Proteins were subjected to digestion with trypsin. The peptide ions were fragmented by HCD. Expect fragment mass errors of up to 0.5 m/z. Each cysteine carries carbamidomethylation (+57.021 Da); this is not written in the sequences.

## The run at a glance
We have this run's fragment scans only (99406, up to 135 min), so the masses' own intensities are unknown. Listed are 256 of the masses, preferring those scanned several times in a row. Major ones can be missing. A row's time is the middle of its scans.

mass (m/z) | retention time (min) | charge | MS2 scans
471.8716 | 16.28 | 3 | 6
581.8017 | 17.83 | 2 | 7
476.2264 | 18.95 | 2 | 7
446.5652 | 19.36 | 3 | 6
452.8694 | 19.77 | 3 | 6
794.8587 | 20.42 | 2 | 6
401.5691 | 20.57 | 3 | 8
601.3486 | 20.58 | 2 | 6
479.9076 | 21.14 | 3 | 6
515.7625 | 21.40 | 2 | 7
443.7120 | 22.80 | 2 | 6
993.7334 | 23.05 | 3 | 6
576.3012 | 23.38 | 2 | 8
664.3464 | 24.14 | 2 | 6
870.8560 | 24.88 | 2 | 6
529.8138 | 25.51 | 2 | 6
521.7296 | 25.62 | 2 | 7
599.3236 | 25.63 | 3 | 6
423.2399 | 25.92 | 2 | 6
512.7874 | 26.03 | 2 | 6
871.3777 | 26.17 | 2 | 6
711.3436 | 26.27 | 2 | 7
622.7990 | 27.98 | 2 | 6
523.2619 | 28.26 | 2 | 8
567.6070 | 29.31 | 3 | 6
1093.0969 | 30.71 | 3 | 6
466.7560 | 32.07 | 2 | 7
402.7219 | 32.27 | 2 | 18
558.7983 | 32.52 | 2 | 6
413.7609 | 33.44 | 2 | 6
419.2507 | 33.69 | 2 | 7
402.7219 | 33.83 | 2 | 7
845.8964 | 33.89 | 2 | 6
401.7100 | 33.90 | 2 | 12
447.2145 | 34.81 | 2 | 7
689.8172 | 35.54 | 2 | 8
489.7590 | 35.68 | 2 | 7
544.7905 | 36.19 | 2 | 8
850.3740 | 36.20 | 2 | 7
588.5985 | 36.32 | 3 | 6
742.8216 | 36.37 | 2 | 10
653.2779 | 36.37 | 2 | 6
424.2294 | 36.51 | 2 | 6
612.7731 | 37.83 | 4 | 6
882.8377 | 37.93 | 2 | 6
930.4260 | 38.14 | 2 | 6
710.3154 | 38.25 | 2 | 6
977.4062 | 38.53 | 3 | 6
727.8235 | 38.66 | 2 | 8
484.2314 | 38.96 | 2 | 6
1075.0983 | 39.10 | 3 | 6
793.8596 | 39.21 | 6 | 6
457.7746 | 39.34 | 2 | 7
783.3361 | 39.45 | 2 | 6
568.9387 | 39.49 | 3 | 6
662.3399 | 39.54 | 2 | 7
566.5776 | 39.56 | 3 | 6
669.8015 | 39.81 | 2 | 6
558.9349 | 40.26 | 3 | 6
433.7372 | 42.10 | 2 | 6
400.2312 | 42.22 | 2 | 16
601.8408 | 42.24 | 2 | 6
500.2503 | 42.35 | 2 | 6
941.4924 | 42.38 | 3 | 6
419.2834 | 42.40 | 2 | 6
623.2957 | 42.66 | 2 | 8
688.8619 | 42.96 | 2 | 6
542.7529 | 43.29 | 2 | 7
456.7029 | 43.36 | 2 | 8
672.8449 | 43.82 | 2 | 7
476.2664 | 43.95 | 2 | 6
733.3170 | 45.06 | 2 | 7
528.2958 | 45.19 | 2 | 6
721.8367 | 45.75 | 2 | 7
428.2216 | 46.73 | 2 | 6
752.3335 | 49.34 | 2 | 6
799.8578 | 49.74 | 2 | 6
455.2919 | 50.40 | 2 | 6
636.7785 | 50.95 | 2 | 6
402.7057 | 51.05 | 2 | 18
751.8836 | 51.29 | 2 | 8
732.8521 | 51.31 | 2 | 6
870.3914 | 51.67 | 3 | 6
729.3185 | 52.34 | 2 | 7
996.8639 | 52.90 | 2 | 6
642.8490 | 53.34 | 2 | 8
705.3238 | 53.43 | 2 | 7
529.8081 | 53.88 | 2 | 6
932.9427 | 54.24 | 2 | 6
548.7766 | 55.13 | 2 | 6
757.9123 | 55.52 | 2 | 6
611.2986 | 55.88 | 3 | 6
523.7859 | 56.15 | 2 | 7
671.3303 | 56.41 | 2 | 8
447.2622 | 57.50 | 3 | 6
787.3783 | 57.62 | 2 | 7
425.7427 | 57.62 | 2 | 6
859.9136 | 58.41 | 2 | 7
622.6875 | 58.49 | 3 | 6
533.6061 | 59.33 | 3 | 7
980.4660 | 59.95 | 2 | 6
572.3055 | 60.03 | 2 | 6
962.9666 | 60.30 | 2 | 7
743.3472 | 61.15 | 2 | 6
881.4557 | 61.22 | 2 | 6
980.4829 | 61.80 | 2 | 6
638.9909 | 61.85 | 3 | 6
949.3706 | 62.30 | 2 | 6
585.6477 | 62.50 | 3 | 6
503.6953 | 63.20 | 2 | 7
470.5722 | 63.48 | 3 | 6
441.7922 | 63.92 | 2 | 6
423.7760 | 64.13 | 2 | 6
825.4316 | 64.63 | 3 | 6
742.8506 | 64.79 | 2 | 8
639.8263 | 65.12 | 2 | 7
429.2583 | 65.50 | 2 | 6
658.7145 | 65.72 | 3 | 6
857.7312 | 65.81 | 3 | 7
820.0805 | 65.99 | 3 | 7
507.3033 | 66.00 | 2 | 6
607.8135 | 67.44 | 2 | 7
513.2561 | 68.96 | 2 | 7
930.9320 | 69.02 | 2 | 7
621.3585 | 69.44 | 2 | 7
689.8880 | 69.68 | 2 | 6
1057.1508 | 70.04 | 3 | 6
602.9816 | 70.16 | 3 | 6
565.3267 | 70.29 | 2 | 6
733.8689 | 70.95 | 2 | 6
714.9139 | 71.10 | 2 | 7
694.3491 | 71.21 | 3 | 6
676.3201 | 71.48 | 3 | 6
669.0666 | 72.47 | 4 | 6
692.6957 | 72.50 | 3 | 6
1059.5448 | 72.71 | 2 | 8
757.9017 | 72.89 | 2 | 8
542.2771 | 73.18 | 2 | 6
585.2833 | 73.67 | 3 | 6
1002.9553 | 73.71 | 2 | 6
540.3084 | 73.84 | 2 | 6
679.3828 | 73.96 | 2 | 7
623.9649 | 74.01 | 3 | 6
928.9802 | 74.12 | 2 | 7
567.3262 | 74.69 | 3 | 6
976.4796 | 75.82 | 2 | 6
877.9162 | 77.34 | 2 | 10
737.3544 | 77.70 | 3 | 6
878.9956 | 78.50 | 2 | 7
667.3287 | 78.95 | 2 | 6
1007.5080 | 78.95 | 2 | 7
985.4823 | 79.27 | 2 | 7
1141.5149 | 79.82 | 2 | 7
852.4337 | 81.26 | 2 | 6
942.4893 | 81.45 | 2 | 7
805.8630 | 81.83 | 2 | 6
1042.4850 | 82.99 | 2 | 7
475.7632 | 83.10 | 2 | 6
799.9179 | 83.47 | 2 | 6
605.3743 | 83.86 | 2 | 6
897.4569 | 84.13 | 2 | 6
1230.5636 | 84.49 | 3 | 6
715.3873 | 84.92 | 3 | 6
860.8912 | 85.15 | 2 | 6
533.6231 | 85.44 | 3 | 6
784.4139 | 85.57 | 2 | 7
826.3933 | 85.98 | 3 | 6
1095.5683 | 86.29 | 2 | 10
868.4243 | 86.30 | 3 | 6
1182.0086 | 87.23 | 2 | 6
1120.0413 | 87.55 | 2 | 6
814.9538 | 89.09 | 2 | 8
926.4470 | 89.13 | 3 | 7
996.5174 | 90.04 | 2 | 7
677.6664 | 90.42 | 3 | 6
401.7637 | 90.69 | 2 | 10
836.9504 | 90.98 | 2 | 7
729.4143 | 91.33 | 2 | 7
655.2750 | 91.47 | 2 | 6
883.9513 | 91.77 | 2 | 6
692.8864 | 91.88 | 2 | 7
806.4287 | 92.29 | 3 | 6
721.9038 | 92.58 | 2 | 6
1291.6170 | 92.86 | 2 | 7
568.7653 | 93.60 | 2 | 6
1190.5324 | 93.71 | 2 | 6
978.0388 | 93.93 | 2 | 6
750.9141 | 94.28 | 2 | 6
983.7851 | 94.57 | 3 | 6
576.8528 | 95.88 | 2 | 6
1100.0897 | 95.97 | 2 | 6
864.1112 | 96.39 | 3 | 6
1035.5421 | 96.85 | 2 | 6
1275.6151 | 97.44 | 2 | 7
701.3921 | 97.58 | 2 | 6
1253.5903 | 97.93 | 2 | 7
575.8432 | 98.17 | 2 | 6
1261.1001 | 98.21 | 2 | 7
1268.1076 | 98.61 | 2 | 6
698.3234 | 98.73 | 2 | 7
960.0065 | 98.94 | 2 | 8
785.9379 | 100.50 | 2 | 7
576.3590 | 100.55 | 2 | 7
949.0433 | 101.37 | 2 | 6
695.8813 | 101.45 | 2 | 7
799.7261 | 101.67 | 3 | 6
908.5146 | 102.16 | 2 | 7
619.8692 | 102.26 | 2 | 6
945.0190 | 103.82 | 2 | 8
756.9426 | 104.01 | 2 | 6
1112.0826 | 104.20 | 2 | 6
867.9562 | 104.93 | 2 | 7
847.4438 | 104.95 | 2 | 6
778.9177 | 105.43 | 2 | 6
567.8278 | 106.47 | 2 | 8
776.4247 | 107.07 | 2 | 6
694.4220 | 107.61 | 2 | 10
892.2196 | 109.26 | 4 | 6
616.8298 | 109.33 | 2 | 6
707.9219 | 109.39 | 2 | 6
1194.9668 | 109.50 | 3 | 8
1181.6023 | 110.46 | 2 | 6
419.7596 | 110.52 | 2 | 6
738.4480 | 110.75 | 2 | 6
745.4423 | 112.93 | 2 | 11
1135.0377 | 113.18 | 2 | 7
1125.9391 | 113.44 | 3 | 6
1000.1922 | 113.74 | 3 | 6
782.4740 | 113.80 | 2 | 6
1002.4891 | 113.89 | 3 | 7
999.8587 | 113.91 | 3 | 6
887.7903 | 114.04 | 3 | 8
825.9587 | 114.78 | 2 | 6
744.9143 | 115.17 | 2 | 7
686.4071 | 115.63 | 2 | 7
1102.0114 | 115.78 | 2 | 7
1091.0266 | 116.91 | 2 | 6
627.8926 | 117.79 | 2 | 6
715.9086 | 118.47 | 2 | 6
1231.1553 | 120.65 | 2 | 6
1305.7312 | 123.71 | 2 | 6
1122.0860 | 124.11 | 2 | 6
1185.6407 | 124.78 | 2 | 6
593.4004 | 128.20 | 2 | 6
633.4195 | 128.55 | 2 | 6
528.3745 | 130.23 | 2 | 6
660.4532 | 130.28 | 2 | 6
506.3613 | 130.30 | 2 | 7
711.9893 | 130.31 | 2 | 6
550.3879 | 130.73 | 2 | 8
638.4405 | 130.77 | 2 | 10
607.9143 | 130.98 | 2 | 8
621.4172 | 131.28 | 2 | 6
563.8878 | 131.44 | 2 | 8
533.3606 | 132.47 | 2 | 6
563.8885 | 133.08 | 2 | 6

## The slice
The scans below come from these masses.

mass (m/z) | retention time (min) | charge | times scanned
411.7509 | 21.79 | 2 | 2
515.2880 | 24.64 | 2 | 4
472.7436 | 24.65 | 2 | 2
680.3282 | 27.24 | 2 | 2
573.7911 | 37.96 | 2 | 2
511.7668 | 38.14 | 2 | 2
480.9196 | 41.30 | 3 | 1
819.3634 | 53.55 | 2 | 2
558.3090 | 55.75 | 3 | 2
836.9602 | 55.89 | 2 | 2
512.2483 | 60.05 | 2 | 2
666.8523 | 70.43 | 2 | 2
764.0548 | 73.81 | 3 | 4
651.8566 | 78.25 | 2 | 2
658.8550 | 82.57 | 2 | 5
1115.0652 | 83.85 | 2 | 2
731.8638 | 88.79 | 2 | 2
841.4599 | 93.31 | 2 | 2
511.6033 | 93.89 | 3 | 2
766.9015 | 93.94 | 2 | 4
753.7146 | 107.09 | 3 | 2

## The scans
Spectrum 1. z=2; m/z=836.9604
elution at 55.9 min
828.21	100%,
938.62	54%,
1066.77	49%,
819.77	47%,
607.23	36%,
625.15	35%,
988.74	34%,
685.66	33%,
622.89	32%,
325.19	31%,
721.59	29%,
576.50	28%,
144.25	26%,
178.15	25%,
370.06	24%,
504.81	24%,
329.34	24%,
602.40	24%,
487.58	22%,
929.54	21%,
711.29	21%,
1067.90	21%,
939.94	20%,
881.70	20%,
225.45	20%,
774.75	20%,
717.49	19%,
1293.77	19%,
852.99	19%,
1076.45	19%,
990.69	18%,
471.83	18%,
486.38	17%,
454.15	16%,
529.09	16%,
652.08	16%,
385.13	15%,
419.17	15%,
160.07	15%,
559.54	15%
Marked peaks:
- 487.58: y5
- 685.66: y7
- 881.70: y9
- 938.62: y10
- 1066.77: y11
- 602.40: y12^2+
- 607.23: b6
- 988.74: b10
- 225.45: b2-18
- 717.49: b7-18
- 828.21: precursor-18^2+
- 1067.90: y11 isotope
Rank 1: ELGLGHQGPVPTGGVVR [90%]

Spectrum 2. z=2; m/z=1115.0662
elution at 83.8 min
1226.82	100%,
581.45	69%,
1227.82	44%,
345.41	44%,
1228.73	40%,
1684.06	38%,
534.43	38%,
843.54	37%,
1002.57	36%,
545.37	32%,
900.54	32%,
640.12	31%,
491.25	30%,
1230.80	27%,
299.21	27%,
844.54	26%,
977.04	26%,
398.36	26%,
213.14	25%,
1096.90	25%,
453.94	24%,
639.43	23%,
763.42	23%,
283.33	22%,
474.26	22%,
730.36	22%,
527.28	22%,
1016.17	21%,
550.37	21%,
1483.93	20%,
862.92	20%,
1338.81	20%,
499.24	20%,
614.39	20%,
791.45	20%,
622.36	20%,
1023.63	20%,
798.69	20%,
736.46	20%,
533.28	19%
Marked peaks:
- 491.25: y5
- 1226.82: y12
- 1483.93: y14
- 1684.06: y16
- 345.41: b3
- 545.37: b5
- 1002.57: b9
- 474.26: y5-17
- 1338.81: y13-17
- 213.14: b2-18
- 527.28: b5-18
- 1227.82: y12 isotope
Rank 1: TENTVLSQEPAPWANVTVGSK as its M+1 isotope [80%]; anything else [20%]

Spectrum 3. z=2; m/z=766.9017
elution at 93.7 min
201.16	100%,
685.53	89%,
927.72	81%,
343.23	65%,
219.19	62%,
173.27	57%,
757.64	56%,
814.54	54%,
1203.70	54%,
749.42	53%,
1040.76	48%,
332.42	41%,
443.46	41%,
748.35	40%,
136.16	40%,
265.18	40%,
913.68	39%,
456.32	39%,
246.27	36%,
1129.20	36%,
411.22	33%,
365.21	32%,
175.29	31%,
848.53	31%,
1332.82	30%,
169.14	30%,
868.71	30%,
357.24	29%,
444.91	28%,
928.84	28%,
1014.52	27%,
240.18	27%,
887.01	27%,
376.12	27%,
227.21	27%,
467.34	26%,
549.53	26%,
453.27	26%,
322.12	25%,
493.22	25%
Marked peaks:
- 175.29: y1
- 246.27: y2
- 343.23: y3
- 456.32: y4
- 685.53: y6
- 814.54: y7
- 927.72: y8
- 1040.76: y9
- 1203.70: y10
- 1332.82: y11
- 201.16: b2
- 493.22: b4
- 848.53: b7
- 173.27: a2
- 757.64: precursor-18^2+
- 136.16: imm. Y
- 928.84: y8 isotope
Rank 1: SLEYLLENDLPAR [99%]

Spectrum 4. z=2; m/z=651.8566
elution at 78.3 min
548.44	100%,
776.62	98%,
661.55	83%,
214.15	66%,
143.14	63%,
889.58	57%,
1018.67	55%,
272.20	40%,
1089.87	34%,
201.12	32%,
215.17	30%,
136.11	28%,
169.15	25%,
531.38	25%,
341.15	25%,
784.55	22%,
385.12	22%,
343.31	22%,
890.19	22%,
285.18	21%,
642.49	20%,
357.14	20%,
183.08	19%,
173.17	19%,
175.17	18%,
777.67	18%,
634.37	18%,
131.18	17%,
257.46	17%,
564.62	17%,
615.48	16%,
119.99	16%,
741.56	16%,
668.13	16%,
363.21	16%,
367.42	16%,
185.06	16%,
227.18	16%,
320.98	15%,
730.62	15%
Marked peaks:
- 175.17: y1
- 548.44: y4
- 661.55: y5
- 776.62: y6
- 889.58: y7
- 1018.67: y8
- 1089.87: y9
- 143.14: b2
- 214.15: b3
- 285.18: b4
- 642.49: b7
- 531.38: y4-17
- 136.11: imm. Y
- 777.67: y6 isotope
Rank 1: AAAAELDIPLYR [99%]

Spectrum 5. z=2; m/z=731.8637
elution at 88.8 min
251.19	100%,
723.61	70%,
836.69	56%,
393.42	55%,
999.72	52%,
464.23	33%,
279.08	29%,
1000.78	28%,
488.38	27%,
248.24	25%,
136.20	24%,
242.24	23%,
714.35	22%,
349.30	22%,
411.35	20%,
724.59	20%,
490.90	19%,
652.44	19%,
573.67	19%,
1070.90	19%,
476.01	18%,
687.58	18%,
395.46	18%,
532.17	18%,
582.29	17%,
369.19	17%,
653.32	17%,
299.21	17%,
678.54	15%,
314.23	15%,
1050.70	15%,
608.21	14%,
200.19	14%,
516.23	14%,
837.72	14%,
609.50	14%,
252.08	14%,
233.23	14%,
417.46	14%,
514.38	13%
Marked peaks:
- 248.24: y2
- 411.35: y3
- 652.44: y5
- 723.61: y6
- 836.69: y7
- 999.72: y8
- 1070.90: y9
- 279.08: b2
- 393.42: b3
- 464.23: b4
- 609.50: b5-18
- 251.19: a2
- 136.20: imm. Y
- 724.59: y6 isotope
- 837.72: y7 isotope
- 1000.78: y8 isotope
Rank 1: DYNAYLAQLYTK [99%]

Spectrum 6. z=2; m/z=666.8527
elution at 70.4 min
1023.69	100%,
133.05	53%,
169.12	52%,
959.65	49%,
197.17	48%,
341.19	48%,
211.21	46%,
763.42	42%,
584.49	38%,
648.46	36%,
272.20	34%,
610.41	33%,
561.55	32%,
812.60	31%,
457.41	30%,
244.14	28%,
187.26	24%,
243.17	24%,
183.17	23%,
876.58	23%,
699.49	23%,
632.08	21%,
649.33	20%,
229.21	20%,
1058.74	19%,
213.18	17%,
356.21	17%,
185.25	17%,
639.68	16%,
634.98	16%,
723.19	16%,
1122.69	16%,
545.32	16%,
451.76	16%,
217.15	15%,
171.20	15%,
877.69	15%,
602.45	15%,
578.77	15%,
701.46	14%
Marked peaks:
- 561.55: y5
- 648.46: y6
- 763.42: y7
- 876.58: y8
- 1023.69: y9
- 1122.69: y10
- 610.41: y11^2+
- 211.21: b2
- 457.41: b4
- 229.21: y2-17
- 183.17: a2
- 649.33: y6 isotope
- 877.69: y8 isotope
Rank 1: IPVFLDSPM[Oxidation]AAR [99%]

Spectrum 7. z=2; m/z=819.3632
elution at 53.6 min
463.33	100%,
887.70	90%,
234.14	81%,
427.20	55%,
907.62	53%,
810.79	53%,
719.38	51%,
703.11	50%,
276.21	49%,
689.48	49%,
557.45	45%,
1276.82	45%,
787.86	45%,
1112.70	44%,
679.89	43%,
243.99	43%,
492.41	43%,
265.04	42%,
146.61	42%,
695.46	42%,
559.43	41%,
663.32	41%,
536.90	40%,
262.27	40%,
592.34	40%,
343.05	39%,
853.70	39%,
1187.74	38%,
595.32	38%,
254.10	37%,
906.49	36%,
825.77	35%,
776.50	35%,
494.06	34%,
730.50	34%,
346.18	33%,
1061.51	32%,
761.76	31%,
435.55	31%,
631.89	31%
Marked peaks:
- 346.18: y3
- 559.43: y6
- 1112.70: y11
- 262.27: b2
- 776.50: b6
- 595.32: b5-18
- 234.14: a2
- 810.79: precursor-18^2+
Rank 1: NFTYSYDSTAAAGNR [90%]

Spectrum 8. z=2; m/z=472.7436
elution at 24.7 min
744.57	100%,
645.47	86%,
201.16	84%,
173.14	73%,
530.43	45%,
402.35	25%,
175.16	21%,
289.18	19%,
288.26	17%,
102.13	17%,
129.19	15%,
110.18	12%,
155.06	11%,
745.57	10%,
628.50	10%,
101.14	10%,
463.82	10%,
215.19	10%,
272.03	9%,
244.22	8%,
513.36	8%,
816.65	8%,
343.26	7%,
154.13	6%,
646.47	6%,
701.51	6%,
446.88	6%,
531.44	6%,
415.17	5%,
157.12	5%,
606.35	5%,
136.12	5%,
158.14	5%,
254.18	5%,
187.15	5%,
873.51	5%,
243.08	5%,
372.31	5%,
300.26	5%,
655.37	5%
Marked peaks:
- 175.16: y1
- 289.18: y2
- 402.35: y3
- 530.43: y4
- 645.47: y5
- 744.57: y6
- 873.51: y7
- 201.16: b2
- 300.26: b3
- 415.17: b4
- 157.12: y1-18
- 513.36: y4-17
- 173.14: a2
- 463.82: precursor-18^2+
- 531.44: y4 isotope
- 646.47: y5 isotope
- 745.57: y6 isotope
Rank 1: AEVDQINR [99%]

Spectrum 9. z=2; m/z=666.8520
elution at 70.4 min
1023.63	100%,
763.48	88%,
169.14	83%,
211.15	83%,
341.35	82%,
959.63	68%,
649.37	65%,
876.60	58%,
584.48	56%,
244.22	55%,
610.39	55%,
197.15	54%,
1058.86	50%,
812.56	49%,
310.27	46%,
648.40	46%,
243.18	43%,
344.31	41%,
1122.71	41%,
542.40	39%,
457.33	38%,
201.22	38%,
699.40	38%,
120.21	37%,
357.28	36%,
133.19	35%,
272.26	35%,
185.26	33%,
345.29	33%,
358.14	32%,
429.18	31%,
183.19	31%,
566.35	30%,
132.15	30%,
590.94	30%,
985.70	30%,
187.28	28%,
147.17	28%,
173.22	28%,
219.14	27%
The same precursor as scan 6 and at about the same time. Recurring here: that scan's b2, b4, y6, y7, y8, y9, y10 and y11^2+.
Marked peaks:
- 648.40: y6
- 763.48: y7
- 876.60: y8
- 1023.63: y9
- 1122.71: y10
- 610.39: y11^2+
- 211.15: b2
- 310.27: b3
- 457.33: b4
- 183.19: a2
- 120.21: imm. F
Rank 1: IPVFLDSPM[Oxidation]AAR [99%]

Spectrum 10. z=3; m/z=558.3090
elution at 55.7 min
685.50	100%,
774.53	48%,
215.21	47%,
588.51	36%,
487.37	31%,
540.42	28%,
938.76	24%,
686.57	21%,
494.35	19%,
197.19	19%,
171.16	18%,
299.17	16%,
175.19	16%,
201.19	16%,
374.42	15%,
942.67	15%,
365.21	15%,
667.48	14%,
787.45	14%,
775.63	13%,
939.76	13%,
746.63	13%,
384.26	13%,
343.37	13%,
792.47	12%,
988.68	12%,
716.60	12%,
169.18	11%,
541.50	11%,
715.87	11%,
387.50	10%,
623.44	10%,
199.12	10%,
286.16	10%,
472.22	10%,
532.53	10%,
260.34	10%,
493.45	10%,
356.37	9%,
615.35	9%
Same neutral mass as scan 1, at another charge and at about the same time. Shared peaks include that scan's b10, y5, y7 and y10.
Marked peaks:
- 175.19: y1
- 487.37: y5
- 588.51: y6
- 685.50: y7
- 343.37: y7^2+
- 938.76: y10
- 715.87: y15^2+
- 792.47: b8
- 988.68: b10
- 667.48: y7-18
- 774.53: b8-18
- 215.21: a2
- 686.57: y7 isotope
- 775.63: b8-18 isotope
- 939.76: y10 isotope
Rank 1: ELGLGHQGPVPTGGVVR [99%]

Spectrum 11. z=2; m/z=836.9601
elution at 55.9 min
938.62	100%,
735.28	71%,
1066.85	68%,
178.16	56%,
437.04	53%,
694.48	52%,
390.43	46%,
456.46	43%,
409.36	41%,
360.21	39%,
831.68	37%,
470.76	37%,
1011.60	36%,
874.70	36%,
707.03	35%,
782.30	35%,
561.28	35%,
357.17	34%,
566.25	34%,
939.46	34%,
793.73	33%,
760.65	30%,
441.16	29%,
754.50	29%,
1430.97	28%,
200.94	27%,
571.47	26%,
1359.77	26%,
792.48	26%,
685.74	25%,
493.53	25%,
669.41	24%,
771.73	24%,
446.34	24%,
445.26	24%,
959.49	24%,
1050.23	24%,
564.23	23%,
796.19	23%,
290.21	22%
The same neutral mass as scan 10, at another charge and at about the same time. Shared peaks include scan 10's b8, y7 and y10.
Marked peaks:
- 685.74: y7
- 938.62: y10
- 1066.85: y11
- 1430.97: y15
- 735.28: b7
- 792.48: b8
- 445.26: b9^2+
- 571.47: y6-17
- 939.46: y10 isotope
Rank 1: ELGLGHQGPVPTGGVVR [90%]

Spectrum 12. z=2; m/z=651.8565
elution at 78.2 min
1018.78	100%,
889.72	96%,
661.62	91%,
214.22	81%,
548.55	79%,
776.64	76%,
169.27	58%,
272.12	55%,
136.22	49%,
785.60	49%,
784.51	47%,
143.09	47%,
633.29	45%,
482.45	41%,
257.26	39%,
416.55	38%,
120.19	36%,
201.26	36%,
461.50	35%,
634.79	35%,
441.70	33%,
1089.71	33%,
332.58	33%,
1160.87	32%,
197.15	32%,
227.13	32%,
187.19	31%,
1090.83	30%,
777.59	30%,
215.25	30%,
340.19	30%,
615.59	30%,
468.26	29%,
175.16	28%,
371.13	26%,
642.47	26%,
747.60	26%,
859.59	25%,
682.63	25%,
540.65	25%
The same precursor as scan 4 and at about the same time. Recurring here: that scan's b7, y1, y4, y5, y6, y7, y8 and y9.
Marked peaks:
- 175.16: y1
- 548.55: y4
- 661.62: y5
- 776.64: y6
- 889.72: y7
- 1018.78: y8
- 1089.71: y9
- 1160.87: y10
- 214.22: b3
- 642.47: b7
- 136.22: imm. Y
- 777.59: y6 isotope
Rank 1: AAAAELDIPLYR [99%]

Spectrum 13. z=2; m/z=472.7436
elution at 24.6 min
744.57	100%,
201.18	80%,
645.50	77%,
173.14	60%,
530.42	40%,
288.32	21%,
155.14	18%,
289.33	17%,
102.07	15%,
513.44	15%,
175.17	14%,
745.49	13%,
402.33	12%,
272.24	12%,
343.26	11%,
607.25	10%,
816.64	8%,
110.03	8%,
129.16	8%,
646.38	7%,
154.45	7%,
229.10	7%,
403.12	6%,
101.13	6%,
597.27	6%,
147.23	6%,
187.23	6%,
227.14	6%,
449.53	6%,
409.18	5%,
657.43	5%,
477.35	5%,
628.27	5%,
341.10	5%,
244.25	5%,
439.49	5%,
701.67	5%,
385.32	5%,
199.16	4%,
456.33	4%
Same precursor as scan 8 and at about the same time. Shared peaks include scan 8's b2, y1, y3, y4, y5 and y6.
Marked peaks:
- 175.17: y1
- 402.33: y3
- 530.42: y4
- 645.50: y5
- 744.57: y6
- 201.18: b2
- 385.32: y3-17
- 513.44: y4-17
- 173.14: a2
- 272.24: a3 or y2-17
- 646.38: y5 isotope
- 745.49: y6 isotope
Rank 1: AEVDQINR [99%]

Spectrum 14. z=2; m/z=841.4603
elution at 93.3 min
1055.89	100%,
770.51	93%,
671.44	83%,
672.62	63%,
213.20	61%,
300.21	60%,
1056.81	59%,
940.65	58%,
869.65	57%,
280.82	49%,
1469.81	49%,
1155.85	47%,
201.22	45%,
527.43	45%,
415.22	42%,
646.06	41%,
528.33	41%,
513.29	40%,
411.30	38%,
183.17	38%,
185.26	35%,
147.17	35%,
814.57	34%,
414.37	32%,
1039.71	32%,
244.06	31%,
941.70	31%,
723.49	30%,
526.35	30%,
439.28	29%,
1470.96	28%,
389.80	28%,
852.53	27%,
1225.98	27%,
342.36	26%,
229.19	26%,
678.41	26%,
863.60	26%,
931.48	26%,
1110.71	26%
Marked peaks:
- 513.29: y4
- 671.44: y6
- 770.51: y7
- 869.65: y8
- 940.65: y9
- 229.19: b2
- 342.36: b3
- 852.53: y8-17
- 439.28: b4-18
- 201.22: a2
- 941.70: y9 isotope
Rank 1: EVLDAVDAVVGTPLQR [99%]

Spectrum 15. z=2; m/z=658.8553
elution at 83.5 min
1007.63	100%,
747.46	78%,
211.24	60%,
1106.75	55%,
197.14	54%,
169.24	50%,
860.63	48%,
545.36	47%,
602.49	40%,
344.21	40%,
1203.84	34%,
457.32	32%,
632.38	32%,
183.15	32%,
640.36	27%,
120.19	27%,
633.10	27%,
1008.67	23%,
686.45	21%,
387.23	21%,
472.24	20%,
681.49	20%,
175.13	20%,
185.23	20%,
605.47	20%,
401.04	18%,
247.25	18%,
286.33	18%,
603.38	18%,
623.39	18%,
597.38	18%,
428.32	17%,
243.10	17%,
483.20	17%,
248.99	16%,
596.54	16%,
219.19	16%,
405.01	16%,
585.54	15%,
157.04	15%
Against scan 9, the neutral mass is about 15.99 Da lighter. The peaks in common include scan 9's b2 and b4. Moved by the same mass: that scan's y6 to 632.38, y7 to 747.46, y8 to 860.63, y9 to 1007.63, y10 to 1106.75.
Marked peaks:
- 175.13: y1
- 545.36: y5
- 632.38: y6
- 747.46: y7
- 860.63: y8
- 1007.63: y9
- 1106.75: y10
- 1203.84: y11
- 602.49: y11^2+
- 211.24: b2
- 457.32: b4
- 183.15: a2
- 120.19: imm. F
- 1008.67: y9 isotope
Rank 1: IPVFLDSPMAAR [99%]

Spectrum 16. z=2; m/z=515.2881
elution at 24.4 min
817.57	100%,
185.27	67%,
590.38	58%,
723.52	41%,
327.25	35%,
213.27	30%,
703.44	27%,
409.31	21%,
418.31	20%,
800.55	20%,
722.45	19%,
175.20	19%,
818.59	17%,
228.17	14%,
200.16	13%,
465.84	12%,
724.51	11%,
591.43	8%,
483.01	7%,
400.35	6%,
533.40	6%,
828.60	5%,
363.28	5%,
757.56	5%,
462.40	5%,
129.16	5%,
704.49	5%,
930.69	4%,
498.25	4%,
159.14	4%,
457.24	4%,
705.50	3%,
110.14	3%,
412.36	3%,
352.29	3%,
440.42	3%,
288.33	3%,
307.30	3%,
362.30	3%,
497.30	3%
Marked peaks:
- 175.20: y1
- 418.31: y3
- 533.40: y4
- 590.38: y5
- 703.44: y6
- 352.29: y6^2+
- 817.57: y7
- 409.31: y7^2+
- 930.69: y8
- 465.84: y8^2+
- 213.27: b2
- 327.25: b3
- 440.42: b4
- 497.30: b5
- 800.55: y7-17
- 722.45: b7-18
- 723.52: b7-17
- 185.27: a2
- 412.36: a4
- 591.43: y5 isotope
- 704.49: y6 isotope
- 724.51: b7-17 isotope
- 818.59: y7 isotope
Rank 1: VINIGDKDR [99%]

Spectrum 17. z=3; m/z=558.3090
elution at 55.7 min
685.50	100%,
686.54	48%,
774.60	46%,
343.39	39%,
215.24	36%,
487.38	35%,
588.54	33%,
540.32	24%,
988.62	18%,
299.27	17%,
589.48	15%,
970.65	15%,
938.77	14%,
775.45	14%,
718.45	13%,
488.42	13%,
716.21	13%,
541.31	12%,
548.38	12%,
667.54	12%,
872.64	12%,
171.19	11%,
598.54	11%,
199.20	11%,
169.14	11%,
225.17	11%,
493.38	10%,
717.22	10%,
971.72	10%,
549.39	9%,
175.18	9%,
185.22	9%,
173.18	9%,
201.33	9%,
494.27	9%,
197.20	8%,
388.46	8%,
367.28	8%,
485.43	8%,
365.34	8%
Same precursor as scan 10 and at about the same time. The peaks in common include scan 10's b10, y1, y5, y6, y7, y7^2+, y10 and y15^2+.
Marked peaks:
- 175.18: y1
- 487.38: y5
- 588.54: y6
- 685.50: y7
- 343.39: y7^2+
- 938.77: y10
- 716.21: y15^2+
- 988.62: b10
- 667.54: y7-18
- 225.17: b2-18
- 718.45: b7-17
- 215.24: a2
- 488.42: y5 isotope
- 589.48: y6 isotope
- 686.54: y7 isotope
Rank 1: ELGLGHQGPVPTGGVVR [90%]

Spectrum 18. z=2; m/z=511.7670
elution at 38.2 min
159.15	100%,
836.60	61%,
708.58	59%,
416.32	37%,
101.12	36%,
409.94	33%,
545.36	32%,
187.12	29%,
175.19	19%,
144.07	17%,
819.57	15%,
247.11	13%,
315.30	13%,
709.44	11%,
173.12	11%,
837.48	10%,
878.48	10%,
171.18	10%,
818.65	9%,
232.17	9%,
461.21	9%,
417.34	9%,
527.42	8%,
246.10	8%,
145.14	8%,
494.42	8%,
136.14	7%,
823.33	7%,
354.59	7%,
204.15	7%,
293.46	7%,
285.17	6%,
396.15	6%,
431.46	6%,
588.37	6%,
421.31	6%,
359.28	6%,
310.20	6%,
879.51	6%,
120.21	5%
Marked peaks:
- 175.19: y1
- 359.28: y3
- 416.32: y4
- 545.36: y5
- 708.58: y6
- 836.60: y7
- 187.12: b2
- 315.30: b3
- 527.42: y5-18
- 409.94: y7-18^2+
- 461.21: b4-17
- 159.15: a2
- 136.14: imm. Y
- 417.34: y4 isotope
- 709.44: y6 isotope
- 837.48: y7 isotope
Rank 1: SVQYEGALR [99%]

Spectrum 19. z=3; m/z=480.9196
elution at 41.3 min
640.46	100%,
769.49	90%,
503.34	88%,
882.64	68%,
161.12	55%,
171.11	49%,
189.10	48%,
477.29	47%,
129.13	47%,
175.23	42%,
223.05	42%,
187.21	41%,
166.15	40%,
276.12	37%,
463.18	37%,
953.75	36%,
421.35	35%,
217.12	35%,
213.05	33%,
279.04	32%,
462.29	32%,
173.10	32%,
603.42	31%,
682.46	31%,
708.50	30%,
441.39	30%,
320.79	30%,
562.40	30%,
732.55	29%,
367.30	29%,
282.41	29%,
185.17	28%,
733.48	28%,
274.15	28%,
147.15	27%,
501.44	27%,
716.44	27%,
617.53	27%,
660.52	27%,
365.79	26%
Marked peaks:
- 175.23: y1
- 276.12: y2
- 503.34: y4
- 640.46: y5
- 320.79: y5^2+
- 769.49: y6
- 882.64: y7
- 953.75: y8
- 477.29: y8^2+
- 562.40: y10^2+
- 189.10: b2
- 161.12: a2
Rank 1: TSEGLALEHVQTR [99%]

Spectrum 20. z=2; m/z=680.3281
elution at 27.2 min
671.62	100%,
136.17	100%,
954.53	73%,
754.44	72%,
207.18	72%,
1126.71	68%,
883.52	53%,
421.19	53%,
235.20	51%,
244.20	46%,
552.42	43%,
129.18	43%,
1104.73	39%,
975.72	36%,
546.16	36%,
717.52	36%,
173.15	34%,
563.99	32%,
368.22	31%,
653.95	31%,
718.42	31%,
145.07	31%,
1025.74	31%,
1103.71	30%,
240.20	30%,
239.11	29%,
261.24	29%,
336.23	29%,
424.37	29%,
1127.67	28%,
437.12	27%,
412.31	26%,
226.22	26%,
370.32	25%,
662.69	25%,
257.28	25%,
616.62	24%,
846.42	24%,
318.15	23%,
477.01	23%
Marked peaks:
- 717.52: y6
- 846.42: y7
- 975.72: y8
- 1103.71: y9
- 552.42: y9^2+
- 257.28: b2
- 239.11: b2-18
- 240.20: b2-17
- 368.22: b3-17
- 616.62: y5 or y10^2+
- 671.62: precursor-18^2+
Rank 1: QQQEETAQLER [99%]

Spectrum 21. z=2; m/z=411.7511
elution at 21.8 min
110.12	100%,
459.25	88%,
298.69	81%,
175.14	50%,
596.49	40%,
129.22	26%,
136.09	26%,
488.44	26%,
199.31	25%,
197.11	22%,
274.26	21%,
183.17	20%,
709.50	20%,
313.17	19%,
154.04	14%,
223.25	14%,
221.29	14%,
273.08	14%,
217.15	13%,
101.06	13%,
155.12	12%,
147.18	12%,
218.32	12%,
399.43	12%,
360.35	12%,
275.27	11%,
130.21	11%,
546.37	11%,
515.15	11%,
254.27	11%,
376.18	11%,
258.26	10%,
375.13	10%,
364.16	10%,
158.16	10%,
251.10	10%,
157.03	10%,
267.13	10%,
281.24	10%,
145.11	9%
Marked peaks:
- 175.14: y1
- 459.25: y5
- 596.49: y6
- 298.69: y6^2+
- 709.50: y7
- 364.16: b3
- 158.16: y1-17
- 199.31: a2
- 110.12: imm. H
Rank 1: ILHGGGIR [80%]; anything else [20%]

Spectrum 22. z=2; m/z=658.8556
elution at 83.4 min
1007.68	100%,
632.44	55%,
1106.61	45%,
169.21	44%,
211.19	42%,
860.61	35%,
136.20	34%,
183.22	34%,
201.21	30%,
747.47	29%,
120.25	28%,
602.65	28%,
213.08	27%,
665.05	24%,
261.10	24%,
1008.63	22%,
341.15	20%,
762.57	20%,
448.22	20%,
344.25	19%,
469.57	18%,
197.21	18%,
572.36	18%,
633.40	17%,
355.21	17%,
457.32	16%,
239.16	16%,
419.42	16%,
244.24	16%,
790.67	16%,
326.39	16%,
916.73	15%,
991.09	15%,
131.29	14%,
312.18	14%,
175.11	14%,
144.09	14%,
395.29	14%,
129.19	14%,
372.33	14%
Same precursor as scan 15 and at about the same time. Recurring here: that scan's b4, y1, y6, y7, y8, y9, y10 and y11^2+.
Marked peaks:
- 175.11: y1
- 448.22: y4
- 632.44: y6
- 747.47: y7
- 860.61: y8
- 1007.68: y9
- 1106.61: y10
- 602.65: y11^2+
- 211.19: b2
- 457.32: b4
- 183.22: a2
- 120.25: imm. F
- 633.40: y6 isotope
- 1008.63: y9 isotope
Rank 1: IPVFLDSPMAAR [99%]

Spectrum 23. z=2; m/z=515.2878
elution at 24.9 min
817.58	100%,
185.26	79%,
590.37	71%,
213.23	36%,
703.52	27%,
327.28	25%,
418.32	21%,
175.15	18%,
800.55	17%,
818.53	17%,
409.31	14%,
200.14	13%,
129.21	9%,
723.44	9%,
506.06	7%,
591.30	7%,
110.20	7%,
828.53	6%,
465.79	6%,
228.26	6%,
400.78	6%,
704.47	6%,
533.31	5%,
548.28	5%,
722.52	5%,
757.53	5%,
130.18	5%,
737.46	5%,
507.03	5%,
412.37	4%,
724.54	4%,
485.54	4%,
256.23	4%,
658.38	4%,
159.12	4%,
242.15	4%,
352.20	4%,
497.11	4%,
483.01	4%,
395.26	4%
Same precursor as scan 16. The peaks in common include scan 16's y1, y3, y4, y5, y6, y7, y7^2+ and y8^2+.
Marked peaks:
- 175.15: y1
- 418.32: y3
- 533.31: y4
- 590.37: y5
- 703.52: y6
- 817.58: y7
- 409.31: y7^2+
- 465.79: y8^2+
- 213.23: b2
- 327.28: b3
- 800.55: y7-17
- 722.52: b7-18
- 723.44: b7-17
- 185.26: a2
- 412.37: a4
- 591.30: y5 isotope
- 704.47: y6 isotope
- 724.54: b7-17 isotope
- 818.53: y7 isotope
Rank 1: VINIGDKDR [99%]

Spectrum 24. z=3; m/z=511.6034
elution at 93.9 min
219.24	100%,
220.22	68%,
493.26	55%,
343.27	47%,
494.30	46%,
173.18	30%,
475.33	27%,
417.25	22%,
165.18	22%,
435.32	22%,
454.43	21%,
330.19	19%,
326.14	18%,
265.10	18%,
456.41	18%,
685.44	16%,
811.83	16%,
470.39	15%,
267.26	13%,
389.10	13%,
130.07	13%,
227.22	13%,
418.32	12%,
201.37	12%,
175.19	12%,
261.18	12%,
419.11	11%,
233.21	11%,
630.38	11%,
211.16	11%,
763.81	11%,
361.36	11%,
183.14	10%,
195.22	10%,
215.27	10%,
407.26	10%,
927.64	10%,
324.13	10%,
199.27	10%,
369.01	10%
Same neutral mass as scan 3, at another charge and at about the same time. The peaks in common include scan 3's b4, y1, y3, y4, y6 and y8.
Marked peaks:
- 175.19: y1
- 343.27: y3
- 456.41: y4
- 685.44: y6
- 927.64: y8
- 330.19: b3
- 493.26: b4
- 183.14: b2-18
- 475.33: b4-18
- 173.18: a2
Rank 1: SLEYLLENDLPAR [99%]

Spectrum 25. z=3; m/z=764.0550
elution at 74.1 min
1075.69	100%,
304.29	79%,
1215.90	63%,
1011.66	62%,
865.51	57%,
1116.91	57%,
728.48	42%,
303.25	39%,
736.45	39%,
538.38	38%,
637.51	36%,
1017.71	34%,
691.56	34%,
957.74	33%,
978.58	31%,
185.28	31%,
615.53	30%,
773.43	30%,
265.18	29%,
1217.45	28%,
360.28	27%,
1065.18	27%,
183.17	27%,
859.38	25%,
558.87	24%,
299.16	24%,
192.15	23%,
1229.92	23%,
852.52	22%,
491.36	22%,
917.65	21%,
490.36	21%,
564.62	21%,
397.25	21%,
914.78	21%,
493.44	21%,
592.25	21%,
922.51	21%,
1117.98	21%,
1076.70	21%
Marked peaks:
- 303.25: y2
- 736.45: y6
- 865.51: y7
- 978.58: y8
- 1075.69: y9
- 538.38: y9^2+
- 637.51: y11^2+
- 1017.71: b9
- 558.87: b10^2+
- 1215.90: b11
- 1076.70: y9 isotope
Rank 1: LGQLLPHEEVVPLEGNM[Oxidation]DQR [90%]

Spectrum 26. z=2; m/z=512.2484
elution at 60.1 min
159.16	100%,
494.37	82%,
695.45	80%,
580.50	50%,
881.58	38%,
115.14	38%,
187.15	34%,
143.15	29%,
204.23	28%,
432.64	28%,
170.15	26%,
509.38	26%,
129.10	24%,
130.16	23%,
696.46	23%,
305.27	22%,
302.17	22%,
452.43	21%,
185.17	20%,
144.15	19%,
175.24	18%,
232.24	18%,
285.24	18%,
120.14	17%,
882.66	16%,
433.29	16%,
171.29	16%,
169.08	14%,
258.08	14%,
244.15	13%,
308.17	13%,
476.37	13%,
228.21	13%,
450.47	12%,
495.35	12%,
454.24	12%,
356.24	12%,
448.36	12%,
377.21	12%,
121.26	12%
Marked peaks:
- 204.23: y2
- 305.27: y3
- 452.43: y4
- 509.38: y5
- 580.50: y6
- 695.45: y7
- 881.58: y8
- 143.15: b2
- 129.10: y1-18
- 115.14: a2
- 120.14: imm. F
- 159.16: imm. W
- 696.46: y7 isotope
- 882.66: y8 isotope
Rank 1: AAWDAGFTGK [99%]

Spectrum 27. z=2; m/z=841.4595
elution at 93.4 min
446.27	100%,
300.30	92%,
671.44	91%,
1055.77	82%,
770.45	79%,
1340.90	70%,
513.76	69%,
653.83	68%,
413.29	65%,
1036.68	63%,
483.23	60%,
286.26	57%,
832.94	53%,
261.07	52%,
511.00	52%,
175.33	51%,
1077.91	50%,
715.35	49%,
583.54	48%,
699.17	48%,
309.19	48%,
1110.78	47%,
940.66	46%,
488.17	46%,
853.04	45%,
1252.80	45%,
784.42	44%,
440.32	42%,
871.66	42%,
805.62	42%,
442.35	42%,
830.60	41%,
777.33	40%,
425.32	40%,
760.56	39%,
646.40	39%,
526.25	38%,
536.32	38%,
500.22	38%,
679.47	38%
Same precursor as scan 14 and at about the same time. The peaks in common include that scan's y6, y7 and y9.
Marked peaks:
- 175.33: y1
- 671.44: y6
- 770.45: y7
- 940.66: y9
- 1055.77: y10
- 1340.90: y13
- 777.33: y15^2+
- 832.94: precursor-18^2+
Rank 1: EVLDAVDAVVGTPLQR [99%]

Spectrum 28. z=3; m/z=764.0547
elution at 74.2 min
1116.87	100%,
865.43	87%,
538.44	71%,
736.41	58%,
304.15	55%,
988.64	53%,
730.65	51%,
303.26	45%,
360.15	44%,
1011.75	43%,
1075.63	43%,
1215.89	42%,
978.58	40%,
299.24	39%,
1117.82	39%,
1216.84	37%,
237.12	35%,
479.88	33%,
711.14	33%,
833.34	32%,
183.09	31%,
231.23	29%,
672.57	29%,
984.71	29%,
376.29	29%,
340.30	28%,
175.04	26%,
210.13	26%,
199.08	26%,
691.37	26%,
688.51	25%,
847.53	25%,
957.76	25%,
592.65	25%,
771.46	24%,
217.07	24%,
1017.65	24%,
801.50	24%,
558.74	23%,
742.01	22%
Same precursor as scan 25 and at about the same time. Shared peaks include that scan's b10^2+, b11, y2, y6, y7, y8, y9 and y9^2+.
Marked peaks:
- 175.04: y1
- 303.26: y2
- 340.30: y5^2+
- 736.41: y6
- 865.43: y7
- 978.58: y8
- 1075.63: y9
- 538.44: y9^2+
- 299.24: b3
- 1017.65: b9
- 558.74: b10^2+
- 1215.89: b11
- 847.53: y7-18
- 1216.84: b11 isotope
Rank 1: LGQLLPHEEVVPLEGNM[Oxidation]DQR [99%]

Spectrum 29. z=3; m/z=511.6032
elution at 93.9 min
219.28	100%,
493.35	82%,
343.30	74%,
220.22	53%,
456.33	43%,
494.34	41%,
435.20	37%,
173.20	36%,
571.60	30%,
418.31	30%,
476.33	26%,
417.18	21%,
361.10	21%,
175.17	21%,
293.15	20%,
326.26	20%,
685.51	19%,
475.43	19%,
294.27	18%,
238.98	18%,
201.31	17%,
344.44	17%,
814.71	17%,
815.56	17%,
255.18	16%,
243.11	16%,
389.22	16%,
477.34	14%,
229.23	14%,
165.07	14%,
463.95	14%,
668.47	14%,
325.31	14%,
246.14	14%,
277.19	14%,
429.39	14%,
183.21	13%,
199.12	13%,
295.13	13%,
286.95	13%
Same precursor as scan 24 and at about the same time. Shared peaks include that scan's b4, y1, y3, y4 and y6.
Marked peaks:
- 175.17: y1
- 246.14: y2
- 343.30: y3
- 456.33: y4
- 571.60: y5
- 685.51: y6
- 814.71: y7
- 201.31: b2
- 493.35: b4
- 325.31: y3-18
- 326.26: y3-17
- 183.21: b2-18
- 475.43: b4-18
- 173.20: a2
Rank 1: SLEYLLENDLPAR [99%]

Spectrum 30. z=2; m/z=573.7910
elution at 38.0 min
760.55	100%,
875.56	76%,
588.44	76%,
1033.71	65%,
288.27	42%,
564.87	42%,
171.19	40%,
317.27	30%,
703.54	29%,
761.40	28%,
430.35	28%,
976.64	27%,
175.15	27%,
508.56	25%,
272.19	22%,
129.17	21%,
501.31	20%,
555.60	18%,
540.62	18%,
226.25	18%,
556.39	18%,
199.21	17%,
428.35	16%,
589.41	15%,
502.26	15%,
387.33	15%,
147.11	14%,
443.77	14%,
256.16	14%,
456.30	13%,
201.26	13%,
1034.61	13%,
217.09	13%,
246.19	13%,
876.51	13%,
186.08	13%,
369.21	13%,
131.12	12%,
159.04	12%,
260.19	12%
Marked peaks:
- 175.15: y1
- 246.19: y2
- 317.27: y3
- 430.35: y4
- 501.31: y5
- 588.44: y6
- 703.54: y7
- 760.55: y8
- 875.56: y9
- 976.64: y10
- 1033.71: y11
- 171.19: b2
- 272.19: b3
- 387.33: b4
- 369.21: b4-18
- 564.87: precursor-18^2+
- 589.41: y6 isotope
- 761.40: y8 isotope
- 876.51: y9 isotope
- 1034.61: y11 isotope
Rank 1: LGTDGDSALAAR [99%]

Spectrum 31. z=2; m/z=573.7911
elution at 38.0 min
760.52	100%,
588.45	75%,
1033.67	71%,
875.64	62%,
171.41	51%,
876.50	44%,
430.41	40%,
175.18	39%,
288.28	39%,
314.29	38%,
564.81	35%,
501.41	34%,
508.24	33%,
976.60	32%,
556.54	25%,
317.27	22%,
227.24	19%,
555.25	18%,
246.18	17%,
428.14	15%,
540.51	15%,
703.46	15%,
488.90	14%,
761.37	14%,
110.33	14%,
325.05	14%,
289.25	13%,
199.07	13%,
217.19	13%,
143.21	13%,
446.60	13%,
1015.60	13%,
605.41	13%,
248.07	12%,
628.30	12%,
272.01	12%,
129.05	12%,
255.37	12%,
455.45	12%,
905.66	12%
Same precursor as scan 30 and at about the same time. The peaks in common include scan 30's y4, y5, y6, y7, y8, y9, y10 and y11.
Marked peaks:
- 175.18: y1
- 246.18: y2
- 317.27: y3
- 430.41: y4
- 501.41: y5
- 588.45: y6
- 703.46: y7
- 760.52: y8
- 875.64: y9
- 976.60: y10
- 488.90: y10^2+
- 1033.67: y11
- 171.41: b2
- 1015.60: y11-18
- 628.30: b7-18
- 143.21: a2
- 564.81: precursor-18^2+
- 761.37: y8 isotope
- 876.50: y9 isotope
Rank 1: LGTDGDSALAAR [99%]

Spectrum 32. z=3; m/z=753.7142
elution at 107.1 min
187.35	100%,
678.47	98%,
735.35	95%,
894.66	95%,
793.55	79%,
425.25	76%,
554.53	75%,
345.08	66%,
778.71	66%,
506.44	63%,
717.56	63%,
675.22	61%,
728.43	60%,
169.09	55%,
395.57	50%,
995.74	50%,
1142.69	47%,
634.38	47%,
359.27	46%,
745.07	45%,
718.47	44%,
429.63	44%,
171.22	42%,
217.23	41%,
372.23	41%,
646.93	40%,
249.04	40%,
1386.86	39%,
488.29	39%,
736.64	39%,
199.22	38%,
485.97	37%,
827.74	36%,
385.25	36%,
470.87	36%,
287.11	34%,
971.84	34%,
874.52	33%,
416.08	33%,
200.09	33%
Marked peaks:
- 678.47: y6
- 793.55: y7
- 894.66: y8
- 995.74: y9
- 1142.69: y10
- 1386.86: y12
- 199.22: b2
- 171.22: a2
Rank 1: VVIFGGGNGAPFFTTDTTSTLR as its M+1 isotope [90%]

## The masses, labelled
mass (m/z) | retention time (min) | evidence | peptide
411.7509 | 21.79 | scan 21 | ILHGGGIR (uncertain)
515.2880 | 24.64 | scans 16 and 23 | VINIGDKDR
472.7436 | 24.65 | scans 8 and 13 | AEVDQINR
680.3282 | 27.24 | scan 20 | QQQEETAQLER
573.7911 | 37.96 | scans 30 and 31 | LGTDGDSALAAR
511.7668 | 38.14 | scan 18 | SVQYEGALR
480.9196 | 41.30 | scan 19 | TSEGLALEHVQTR
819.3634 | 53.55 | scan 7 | NFTYSYDSTAAAGNR
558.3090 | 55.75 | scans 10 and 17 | ELGLGHQGPVPTGGVVR
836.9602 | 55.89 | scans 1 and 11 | ELGLGHQGPVPTGGVVR
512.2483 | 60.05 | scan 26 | AAWDAGFTGK
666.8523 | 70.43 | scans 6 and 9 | IPVFLDSPM[Oxidation]AAR
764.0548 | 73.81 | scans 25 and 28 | LGQLLPHEEVVPLEGNM[Oxidation]DQR
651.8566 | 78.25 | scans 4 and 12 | AAAAELDIPLYR
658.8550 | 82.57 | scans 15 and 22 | IPVFLDSPMAAR
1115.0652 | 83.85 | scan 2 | TENTVLSQEPAPWANVTVGSK as its M+1 isotope (uncertain)
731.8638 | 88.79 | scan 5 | DYNAYLAQLYTK
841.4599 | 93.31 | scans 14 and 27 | EVLDAVDAVVGTPLQR
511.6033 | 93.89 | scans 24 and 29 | SLEYLLENDLPAR
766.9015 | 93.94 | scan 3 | SLEYLLENDLPAR
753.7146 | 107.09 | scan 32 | VVIFGGGNGAPFFTTDTTSTLR as its M+1 isotope